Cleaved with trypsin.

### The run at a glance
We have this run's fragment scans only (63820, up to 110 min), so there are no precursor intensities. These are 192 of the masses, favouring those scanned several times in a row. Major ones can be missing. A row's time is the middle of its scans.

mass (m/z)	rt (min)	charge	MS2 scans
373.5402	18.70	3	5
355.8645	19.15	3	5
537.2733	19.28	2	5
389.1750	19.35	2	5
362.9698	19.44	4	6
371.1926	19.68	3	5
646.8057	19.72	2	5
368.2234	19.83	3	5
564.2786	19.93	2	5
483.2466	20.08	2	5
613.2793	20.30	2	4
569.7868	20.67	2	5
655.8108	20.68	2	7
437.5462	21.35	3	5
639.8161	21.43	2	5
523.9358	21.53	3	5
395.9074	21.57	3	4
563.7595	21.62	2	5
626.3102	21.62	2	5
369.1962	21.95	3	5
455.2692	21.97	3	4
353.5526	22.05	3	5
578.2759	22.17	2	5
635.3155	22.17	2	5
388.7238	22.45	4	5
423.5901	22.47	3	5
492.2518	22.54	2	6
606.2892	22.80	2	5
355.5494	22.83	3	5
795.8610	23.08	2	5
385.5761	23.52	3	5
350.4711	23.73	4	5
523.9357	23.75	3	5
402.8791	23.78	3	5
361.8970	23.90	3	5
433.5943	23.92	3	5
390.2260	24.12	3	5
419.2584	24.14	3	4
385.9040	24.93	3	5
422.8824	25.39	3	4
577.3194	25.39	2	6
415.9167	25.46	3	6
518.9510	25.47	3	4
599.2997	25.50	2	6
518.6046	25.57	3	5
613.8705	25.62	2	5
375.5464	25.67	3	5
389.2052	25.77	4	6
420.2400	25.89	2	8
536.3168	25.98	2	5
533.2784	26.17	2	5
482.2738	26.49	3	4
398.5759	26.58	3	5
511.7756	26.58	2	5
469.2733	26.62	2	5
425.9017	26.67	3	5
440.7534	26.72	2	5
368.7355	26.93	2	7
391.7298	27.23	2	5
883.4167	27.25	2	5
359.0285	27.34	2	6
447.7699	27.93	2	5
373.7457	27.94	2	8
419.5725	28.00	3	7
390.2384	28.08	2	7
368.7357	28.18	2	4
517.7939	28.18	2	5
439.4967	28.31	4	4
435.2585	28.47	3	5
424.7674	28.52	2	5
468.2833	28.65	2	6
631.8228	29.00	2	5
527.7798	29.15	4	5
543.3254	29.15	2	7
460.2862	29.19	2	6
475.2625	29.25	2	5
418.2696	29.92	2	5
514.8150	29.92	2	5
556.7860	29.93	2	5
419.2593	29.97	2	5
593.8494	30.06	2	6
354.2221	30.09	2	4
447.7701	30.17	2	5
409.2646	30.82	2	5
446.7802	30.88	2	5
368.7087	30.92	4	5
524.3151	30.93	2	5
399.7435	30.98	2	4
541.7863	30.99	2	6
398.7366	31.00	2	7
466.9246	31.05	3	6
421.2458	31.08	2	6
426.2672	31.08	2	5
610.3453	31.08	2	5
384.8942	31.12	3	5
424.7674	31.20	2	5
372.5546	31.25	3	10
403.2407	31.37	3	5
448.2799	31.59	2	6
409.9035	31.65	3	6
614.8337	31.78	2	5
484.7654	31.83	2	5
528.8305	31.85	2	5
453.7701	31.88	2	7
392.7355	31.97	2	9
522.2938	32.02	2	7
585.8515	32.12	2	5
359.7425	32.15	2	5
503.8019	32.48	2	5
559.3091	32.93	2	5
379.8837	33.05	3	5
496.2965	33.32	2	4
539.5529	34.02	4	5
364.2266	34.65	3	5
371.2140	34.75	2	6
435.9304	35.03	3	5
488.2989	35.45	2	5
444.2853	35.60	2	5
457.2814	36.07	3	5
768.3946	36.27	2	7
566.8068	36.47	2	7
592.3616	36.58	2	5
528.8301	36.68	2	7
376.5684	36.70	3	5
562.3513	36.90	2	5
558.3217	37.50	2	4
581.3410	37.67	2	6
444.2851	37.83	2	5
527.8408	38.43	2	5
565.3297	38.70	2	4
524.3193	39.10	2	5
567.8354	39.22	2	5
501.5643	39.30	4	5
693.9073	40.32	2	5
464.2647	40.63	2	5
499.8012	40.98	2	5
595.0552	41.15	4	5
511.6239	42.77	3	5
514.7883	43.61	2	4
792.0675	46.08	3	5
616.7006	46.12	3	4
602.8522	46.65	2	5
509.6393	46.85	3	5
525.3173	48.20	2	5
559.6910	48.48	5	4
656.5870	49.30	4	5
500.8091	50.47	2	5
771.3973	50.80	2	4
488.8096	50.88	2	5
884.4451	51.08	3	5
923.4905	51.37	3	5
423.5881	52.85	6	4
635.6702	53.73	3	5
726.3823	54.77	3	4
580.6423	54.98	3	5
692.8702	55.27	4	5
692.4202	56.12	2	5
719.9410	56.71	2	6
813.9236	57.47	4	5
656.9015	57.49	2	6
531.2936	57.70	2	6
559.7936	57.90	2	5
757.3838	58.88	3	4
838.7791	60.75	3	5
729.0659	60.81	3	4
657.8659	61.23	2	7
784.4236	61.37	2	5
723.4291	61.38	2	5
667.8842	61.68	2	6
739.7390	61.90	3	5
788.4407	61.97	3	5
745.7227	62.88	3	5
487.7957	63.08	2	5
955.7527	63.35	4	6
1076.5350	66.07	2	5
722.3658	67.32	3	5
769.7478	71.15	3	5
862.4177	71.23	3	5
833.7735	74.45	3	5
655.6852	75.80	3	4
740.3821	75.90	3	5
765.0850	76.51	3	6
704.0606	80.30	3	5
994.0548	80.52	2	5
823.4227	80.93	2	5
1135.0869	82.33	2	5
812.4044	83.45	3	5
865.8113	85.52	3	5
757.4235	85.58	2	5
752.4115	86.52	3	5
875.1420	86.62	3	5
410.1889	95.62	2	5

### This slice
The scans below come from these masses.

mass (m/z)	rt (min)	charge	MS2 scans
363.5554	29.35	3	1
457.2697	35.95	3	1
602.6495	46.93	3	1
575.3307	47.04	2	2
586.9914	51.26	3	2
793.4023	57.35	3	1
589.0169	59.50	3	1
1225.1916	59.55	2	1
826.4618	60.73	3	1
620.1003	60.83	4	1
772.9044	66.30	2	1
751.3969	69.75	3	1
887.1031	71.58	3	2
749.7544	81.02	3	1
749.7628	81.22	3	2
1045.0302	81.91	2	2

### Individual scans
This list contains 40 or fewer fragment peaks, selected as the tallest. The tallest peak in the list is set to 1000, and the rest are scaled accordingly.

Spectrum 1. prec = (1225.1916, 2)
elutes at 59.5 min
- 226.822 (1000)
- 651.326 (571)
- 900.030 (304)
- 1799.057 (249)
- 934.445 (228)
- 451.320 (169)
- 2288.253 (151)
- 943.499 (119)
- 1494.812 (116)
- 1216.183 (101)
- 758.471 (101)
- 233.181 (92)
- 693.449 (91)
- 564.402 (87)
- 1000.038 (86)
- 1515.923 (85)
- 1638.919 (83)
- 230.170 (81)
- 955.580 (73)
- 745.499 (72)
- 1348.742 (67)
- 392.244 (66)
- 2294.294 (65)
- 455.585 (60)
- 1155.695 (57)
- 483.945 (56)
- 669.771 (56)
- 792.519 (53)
Matches:
- [TMTpro]-SSGDPADQK[TMTpro]YVELK[TMTpro], 0.99
Peak labels:
651.326	b4
900.030	y10++
1799.057	y10
934.445	b7
451.320	y1
943.499	b12++
1494.812	b9
1216.183	prec-H2O++
758.471	y7++
693.449	y3
564.402	y2
1000.038	b13++
1515.923	y7
955.580	y5
392.244	b1
792.519	y4

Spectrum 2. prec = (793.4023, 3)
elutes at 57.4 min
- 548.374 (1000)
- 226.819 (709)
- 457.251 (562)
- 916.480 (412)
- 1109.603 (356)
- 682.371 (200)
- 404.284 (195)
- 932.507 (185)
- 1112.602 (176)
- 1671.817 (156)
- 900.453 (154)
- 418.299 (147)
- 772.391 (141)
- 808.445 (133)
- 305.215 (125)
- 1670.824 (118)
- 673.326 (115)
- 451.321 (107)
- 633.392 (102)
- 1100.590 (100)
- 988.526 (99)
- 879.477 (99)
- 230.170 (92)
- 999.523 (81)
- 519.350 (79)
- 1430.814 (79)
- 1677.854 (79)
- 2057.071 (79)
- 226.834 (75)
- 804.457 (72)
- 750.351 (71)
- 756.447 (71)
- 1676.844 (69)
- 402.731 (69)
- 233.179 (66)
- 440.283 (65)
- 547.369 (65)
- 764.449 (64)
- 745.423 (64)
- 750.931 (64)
Matches:
- [TMTpro]-LTNNGQFDGQVQVTDPQGR, 0.99
Peak labels:
457.251	y4
932.507	b6
900.453	y8
418.299	b1
772.391	y7
305.215	tag ion
673.326	y6
633.392	b3
999.523	y9
519.350	b2
804.457	b5

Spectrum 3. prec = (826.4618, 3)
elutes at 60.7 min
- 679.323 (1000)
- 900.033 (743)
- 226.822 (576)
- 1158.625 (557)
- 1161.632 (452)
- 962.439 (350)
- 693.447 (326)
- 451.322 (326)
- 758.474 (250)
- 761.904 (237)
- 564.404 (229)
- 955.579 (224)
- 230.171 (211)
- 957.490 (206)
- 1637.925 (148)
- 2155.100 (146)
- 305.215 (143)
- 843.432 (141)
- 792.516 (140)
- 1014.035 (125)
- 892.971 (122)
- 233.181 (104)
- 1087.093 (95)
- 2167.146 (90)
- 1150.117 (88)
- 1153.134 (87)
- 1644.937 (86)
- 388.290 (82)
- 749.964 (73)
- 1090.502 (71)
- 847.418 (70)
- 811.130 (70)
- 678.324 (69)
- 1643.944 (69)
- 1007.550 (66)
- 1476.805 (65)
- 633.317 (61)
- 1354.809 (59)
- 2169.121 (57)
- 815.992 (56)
Matches:
- [TMTpro]-SS[Formyl]GDPADQK[TMTpro]YVELK[TMTpro], 0.45
- [TMTpro]-S[Formyl]SGDPADQK[TMTpro]YVELK[TMTpro], 0.45
Same sequence; the site is what is uncertain.
Peak labels (top candidate):
679.323	b4
900.033	y10++
962.439	b7
693.447	y3
451.322	y1
758.474	y7++
761.904	b9++
564.404	y2
955.579	y5
957.490	b12++
305.215	tag ion
843.432	b10++
792.516	y4
1014.035	b13++
892.971	b11++
749.964	y7-NH3++
1090.502	b8
847.418	b6
1007.550	PADQK[TMTpro]Y internal
815.992	y8++

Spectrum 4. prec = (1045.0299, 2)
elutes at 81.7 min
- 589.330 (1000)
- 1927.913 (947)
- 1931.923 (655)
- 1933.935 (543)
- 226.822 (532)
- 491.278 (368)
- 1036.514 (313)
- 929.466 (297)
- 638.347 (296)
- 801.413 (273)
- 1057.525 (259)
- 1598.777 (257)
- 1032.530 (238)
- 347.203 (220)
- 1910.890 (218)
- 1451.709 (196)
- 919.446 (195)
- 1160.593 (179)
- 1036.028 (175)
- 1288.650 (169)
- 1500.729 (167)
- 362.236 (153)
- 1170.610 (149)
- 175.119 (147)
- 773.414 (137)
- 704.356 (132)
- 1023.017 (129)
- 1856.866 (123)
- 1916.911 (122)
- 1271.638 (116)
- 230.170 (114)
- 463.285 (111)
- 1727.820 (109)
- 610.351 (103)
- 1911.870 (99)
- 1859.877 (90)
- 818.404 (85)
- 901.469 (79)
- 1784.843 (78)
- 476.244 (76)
Matches:
- [TMTpro]-GEFYQQLTNDLETAR, 0.99
Peak labels:
589.330	y5
491.278	b2
1036.514	prec-NH3++
929.466	b5
638.347	b3
801.413	b4
1057.525	b6
1598.777	y13
1032.530	y9
347.203	y3
1451.709	y12
919.446	y8
1160.593	y10
1036.028	prec-H2O++
1288.650	y11
1500.729	b10
362.236	b1
1170.610	b7
175.119	y1
773.414	a4
704.356	y6
463.285	a2
1727.820	y14
610.351	a3
818.404	y7
901.469	a5
476.244	y4

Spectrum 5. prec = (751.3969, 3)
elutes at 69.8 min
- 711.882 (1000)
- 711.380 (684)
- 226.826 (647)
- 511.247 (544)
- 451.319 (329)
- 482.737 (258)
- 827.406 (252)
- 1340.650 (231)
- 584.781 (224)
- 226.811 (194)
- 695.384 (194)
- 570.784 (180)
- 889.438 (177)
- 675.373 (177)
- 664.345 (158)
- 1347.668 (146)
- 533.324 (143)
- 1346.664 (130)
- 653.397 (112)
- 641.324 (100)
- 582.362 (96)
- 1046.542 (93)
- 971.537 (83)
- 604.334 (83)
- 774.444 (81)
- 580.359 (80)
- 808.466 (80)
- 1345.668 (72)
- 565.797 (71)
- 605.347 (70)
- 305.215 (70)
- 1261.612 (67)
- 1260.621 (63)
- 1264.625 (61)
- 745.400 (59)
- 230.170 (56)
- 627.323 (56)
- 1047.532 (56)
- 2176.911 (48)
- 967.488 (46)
Matches:
- [TMTpro]-TEEYHGFIYIDEK[TMTpro], 0.99
Peak labels:
511.247	b6++
451.319	y1
482.737	b5++
827.406	b4
584.781	b7++
695.384	y3
664.345	b3
641.324	b8++
971.537	y5
580.359	y2
808.466	y4
305.215	tag ion

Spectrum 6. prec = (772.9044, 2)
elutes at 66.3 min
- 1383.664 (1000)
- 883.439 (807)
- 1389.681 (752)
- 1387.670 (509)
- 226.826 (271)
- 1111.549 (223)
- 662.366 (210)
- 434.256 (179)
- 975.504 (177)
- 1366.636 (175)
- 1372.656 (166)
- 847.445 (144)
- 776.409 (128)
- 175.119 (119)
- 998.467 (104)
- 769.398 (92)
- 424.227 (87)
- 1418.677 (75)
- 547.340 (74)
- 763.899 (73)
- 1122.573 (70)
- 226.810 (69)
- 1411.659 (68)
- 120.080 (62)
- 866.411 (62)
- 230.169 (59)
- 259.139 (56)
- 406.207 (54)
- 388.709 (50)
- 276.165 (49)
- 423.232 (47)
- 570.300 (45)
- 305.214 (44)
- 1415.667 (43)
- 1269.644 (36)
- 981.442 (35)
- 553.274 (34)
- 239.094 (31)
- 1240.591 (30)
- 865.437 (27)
Matches:
- [TMTpro]-ELDNAQFFTR, 0.99
Peak labels:
883.439	y7
1111.549	y9
662.366	b3
434.256	b1
975.504	b6
847.445	b5
776.409	b4
175.119	y1
998.467	y8
769.398	y6
547.340	b2
763.899	prec-H2O++
1122.573	b7
120.080	imm F
866.411	y7-NH3
259.139	y2-NH3
406.207	y3-NH3
276.165	y2
423.232	y3
570.300	y4
305.214	tag ion
1269.644	b8
981.442	y8-NH3
553.274	y4-NH3
865.437	y7-H2O

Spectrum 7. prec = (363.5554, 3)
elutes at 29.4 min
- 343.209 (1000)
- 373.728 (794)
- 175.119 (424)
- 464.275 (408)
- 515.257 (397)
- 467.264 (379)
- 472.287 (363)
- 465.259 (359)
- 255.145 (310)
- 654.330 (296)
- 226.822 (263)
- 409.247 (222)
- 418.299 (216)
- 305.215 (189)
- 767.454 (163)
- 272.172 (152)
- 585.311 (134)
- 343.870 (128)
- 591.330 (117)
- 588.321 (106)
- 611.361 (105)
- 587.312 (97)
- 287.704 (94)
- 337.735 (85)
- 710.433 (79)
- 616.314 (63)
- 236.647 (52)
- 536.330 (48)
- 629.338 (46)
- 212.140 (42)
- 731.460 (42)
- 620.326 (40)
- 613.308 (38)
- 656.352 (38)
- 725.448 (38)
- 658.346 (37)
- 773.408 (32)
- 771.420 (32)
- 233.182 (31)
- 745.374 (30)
Matches:
- [TMTpro]-LRGDAPR, 0.80
Peak labels:
343.209	y3
373.728	b4++
175.119	y1
515.257	y5
255.145	y2-NH3
654.330	y6-NH3
409.247	b5++
418.299	b1
305.215	tag ion
272.172	y2
287.704	b2++

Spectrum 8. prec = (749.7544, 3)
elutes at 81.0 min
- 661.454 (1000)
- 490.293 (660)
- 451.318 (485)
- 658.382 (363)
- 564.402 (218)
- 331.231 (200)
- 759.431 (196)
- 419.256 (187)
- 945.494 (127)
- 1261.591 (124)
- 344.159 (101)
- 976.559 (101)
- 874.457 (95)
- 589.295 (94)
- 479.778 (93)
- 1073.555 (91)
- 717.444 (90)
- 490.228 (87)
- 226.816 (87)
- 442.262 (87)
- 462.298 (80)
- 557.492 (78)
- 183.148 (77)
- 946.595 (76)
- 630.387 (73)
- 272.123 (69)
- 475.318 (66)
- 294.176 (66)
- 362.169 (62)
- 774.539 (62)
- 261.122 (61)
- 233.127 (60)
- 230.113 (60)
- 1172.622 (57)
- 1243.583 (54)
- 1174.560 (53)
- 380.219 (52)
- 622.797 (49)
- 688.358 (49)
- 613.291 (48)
Matches:
- [TMTpro]-AVLETTGVVQGEAALDTLR, 0.90
Peak labels:
759.431	y7
945.494	y9
976.559	b7
1073.555	y10
717.444	b4
475.318	b2
1172.622	y11
380.219	y7++

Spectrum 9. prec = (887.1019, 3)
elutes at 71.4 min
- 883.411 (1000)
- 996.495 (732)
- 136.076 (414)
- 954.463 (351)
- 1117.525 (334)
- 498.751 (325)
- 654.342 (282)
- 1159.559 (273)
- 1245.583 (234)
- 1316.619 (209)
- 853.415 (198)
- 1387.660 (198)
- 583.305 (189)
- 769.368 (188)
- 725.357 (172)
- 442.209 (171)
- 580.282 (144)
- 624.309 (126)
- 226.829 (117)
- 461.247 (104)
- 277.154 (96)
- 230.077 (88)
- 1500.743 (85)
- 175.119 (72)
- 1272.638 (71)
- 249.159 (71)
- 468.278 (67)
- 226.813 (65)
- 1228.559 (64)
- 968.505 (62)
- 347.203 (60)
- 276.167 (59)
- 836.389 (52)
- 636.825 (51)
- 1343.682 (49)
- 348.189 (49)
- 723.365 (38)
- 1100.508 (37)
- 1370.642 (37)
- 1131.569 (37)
Matches:
- [TMTpro]-YDAN[Deamidated]NIYLAAQYTQTYNATR, 0.95
Peak labels:
883.411	b5
996.495	b6
136.076	imm Y
954.463	y8
1117.525	y9
654.342	b3
1159.559	b7
1245.583	y10
1316.619	y11
853.415	y7
1387.660	y12
583.305	b2
769.368	b4
725.357	y6
624.309	y5
461.247	y4
277.154	IY internal
230.077	N[Deamidated]N internal
1500.743	y13
175.119	y1
1272.638	b8
249.159	IY-CO internal
468.278	b1
1228.559	y10-NH3
968.505	a6
347.203	y3
276.167	y2
836.389	y7-NH3
1343.682	b9
348.189	YLA internal
1100.508	y9-NH3
1370.642	y12-NH3
1131.569	a7

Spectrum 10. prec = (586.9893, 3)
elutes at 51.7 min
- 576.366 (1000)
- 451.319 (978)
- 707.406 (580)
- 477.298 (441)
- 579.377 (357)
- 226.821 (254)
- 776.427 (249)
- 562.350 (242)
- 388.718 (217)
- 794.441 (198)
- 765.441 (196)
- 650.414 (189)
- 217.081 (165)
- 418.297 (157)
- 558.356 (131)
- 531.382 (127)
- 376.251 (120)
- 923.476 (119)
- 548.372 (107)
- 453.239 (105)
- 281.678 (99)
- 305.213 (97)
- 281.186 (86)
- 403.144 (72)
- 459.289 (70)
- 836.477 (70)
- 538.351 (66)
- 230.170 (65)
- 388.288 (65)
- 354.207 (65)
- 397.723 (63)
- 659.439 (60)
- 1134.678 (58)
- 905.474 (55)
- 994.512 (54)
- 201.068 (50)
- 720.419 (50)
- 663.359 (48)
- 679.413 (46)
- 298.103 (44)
Matches:
- [TMTpro]-ATVMSEADAQK[TMTpro], 0.99
Peak labels:
576.366	b3
451.319	y1
707.406	b4
477.298	b2
579.377	y2
776.427	b5-H2O
562.350	y2-NH3
794.441	b5
765.441	y4
650.414	y3
217.081	SE internal
558.356	b3-H2O
376.251	b1
923.476	b6
548.372	a3
281.678	y2-NH3++
305.213	tag ion
403.144	SEAD internal
459.289	b2-H2O
836.477	y5
905.474	b6-H2O
994.512	b7
679.413	a4

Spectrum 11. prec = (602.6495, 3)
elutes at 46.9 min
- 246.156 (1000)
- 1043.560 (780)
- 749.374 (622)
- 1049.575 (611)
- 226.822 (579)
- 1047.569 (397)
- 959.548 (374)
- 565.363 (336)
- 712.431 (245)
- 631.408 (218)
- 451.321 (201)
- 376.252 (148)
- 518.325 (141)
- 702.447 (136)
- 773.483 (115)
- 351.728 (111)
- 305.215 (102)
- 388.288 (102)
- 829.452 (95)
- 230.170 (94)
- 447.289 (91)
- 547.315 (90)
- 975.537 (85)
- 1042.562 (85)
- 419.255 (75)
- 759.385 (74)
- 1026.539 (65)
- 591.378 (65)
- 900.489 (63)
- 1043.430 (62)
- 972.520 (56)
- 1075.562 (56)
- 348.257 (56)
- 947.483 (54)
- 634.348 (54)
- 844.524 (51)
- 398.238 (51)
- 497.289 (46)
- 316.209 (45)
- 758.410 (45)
Matches:
- [TMTpro]-NQSDPTM[Oxidation]FNK[TMTpro], 0.99
Peak labels:
749.374	b4
565.363	y2
712.431	y3
451.321	y1
305.215	tag ion
547.315	b2
419.255	b1
947.483	b6
634.348	b3
Looks chimeric with: [TMTpro]-AAALAAADAR, 2+, precursor 602.85. Ions: y2 246.156, b2 447.289, b3 518.325, b4 631.408, b5 702.447, b6 773.483, y9 829.452, b7 844.524, b8 959.548

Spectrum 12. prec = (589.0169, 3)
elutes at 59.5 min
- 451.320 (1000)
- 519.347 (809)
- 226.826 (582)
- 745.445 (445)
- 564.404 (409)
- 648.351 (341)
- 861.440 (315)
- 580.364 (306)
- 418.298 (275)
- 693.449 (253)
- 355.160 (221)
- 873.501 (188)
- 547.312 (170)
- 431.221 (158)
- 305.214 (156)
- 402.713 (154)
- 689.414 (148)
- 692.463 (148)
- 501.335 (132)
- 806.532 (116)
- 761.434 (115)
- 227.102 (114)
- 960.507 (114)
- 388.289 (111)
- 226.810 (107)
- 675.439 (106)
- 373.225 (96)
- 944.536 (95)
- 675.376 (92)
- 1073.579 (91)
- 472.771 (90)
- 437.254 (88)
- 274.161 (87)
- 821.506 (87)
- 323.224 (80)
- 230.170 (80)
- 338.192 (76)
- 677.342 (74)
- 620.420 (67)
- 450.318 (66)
Matches:
- [TMTpro]-LTPEQAEQIK[TMTpro], 0.99
Peak labels:
451.320	y1
519.347	b2
745.445	b4
564.404	y2
418.298	b1
355.160	PEQ internal
873.501	b5
305.214	tag ion
692.463	y3
501.335	b2-H2O
227.102	PE internal
675.439	y3-NH3
944.536	b6
1073.579	b7
821.506	y4

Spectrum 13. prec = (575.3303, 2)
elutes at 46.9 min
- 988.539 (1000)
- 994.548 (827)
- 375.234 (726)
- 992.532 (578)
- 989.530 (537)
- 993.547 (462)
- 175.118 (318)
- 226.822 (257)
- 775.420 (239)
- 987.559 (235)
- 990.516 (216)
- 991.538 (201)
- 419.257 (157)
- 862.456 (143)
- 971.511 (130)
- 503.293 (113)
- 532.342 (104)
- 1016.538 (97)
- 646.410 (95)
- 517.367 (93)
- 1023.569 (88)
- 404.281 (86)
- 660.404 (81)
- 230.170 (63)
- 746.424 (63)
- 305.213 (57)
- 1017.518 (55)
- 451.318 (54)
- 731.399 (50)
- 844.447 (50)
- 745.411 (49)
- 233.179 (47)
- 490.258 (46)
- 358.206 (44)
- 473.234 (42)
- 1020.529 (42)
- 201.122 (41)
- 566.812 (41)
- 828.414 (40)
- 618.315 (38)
Matches:
- [TMTpro]-NLQDSLR, 0.99
Peak labels:
375.234	y3
175.118	y1
775.420	b4
419.257	b1
862.456	b5
532.342	b2
660.404	b3
305.213	tag ion
731.399	y6
844.447	b5-H2O
490.258	y4
358.206	y3-NH3
473.234	y4-NH3
566.812	prec-NH3++
618.315	y5

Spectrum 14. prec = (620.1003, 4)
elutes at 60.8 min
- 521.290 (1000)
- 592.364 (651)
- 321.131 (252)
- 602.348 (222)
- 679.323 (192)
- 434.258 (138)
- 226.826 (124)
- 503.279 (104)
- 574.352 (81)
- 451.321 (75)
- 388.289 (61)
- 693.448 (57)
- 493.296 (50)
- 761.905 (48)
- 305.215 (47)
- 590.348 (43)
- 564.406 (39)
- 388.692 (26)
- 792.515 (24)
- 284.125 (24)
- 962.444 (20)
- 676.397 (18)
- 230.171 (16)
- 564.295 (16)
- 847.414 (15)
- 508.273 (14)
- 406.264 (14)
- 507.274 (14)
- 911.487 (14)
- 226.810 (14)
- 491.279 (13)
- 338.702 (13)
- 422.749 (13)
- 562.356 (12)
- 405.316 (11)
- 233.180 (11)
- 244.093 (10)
Matches:
- [TMTpro]-S[Formyl]SGDPADQK[TMTpro]YVELK[TMTpro], 0.20
- [TMTpro]-SS[Formyl]GDPADQK[TMTpro]YVELK[TMTpro], 0.20
Same sequence; the site is what is uncertain.
Peak labels (top candidate):
679.323	b4
451.321	y1
693.448	y3
761.905	b9++
305.215	tag ion
564.406	y2
792.515	y4
962.444	b7
564.295	b3
847.414	b6
507.274	b2

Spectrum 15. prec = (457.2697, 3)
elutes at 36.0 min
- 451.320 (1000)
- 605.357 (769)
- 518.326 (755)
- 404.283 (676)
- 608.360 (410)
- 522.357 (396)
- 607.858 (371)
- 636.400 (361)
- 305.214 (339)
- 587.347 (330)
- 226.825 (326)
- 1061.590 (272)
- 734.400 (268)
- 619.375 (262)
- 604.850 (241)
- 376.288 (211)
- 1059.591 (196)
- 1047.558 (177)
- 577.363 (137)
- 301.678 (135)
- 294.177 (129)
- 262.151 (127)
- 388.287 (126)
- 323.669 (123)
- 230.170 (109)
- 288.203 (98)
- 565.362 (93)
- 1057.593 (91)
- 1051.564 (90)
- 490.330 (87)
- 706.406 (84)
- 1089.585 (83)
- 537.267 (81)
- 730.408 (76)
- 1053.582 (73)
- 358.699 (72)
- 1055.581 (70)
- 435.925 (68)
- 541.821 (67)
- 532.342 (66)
Matches:
- [TMTpro]-VNSENAK[TMTpro], 0.99
Peak labels:
451.320	y1
605.357	b3
518.326	b2
404.283	b1
522.357	y2
636.400	y3
305.214	tag ion
587.347	b3-H2O
734.400	b4
619.375	y3-NH3
376.288	a1
577.363	a3
490.330	a2
706.406	a4

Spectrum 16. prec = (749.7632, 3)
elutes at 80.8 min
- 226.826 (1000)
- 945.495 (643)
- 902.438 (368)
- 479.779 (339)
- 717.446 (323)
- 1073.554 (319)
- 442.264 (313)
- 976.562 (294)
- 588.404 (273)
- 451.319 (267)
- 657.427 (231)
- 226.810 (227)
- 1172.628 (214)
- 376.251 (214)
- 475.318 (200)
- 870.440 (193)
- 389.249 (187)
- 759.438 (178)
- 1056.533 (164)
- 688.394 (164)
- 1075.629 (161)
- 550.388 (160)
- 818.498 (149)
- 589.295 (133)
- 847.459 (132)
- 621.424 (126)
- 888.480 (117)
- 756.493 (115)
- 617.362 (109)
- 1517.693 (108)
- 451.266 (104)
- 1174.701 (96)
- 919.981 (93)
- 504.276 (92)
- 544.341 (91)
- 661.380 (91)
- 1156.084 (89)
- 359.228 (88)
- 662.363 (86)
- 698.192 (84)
The same precursor as scan 8 and at about the same time. Shared peaks include scan 8's b2, b4, b7, y7, y9, y10 and y11.
Matches:
- [TMTpro]-AVLETTGVVQGEAALDTLR, 0.90
Peak labels:
945.495	y9
717.446	b4
1073.554	y10
976.562	b7
588.404	b3
1172.628	y11
376.251	b1
475.318	b2
389.249	y3
759.438	y7
1056.533	y10-NH3
688.394	y6
1075.629	b8
818.498	b5
888.480	y8
617.362	y5
1174.701	b9
504.276	y4

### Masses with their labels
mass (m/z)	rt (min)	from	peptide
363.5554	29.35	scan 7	[TMTpro]-LRGDAPR (uncertain)
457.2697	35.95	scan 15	[TMTpro]-VNSENAK[TMTpro]
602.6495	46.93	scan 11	[TMTpro]-NQSDPTM[Oxidation]FNK[TMTpro]
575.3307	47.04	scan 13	[TMTpro]-NLQDSLR
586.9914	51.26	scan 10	[TMTpro]-ATVMSEADAQK[TMTpro]
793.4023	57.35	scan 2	[TMTpro]-LTNNGQFDGQVQVTDPQGR
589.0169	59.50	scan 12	[TMTpro]-LTPEQAEQIK[TMTpro]
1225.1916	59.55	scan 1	[TMTpro]-SSGDPADQK[TMTpro]YVELK[TMTpro]
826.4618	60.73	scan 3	[TMTpro]-SS[Formyl]GDPADQK[TMTpro]YVELK[TMTpro] (site uncertain)
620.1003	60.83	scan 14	[TMTpro]-S[Formyl]SGDPADQK[TMTpro]YVELK[TMTpro] (only a guess)
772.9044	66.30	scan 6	[TMTpro]-ELDNAQFFTR
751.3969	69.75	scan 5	[TMTpro]-TEEYHGFIYIDEK[TMTpro]
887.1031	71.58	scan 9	[TMTpro]-YDAN[Deamidated]NIYLAAQYTQTYNATR
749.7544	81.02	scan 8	[TMTpro]-AVLETTGVVQGEAALDTLR
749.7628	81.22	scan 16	[TMTpro]-AVLETTGVVQGEAALDTLR
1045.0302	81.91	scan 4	[TMTpro]-GEFYQQLTNDLETAR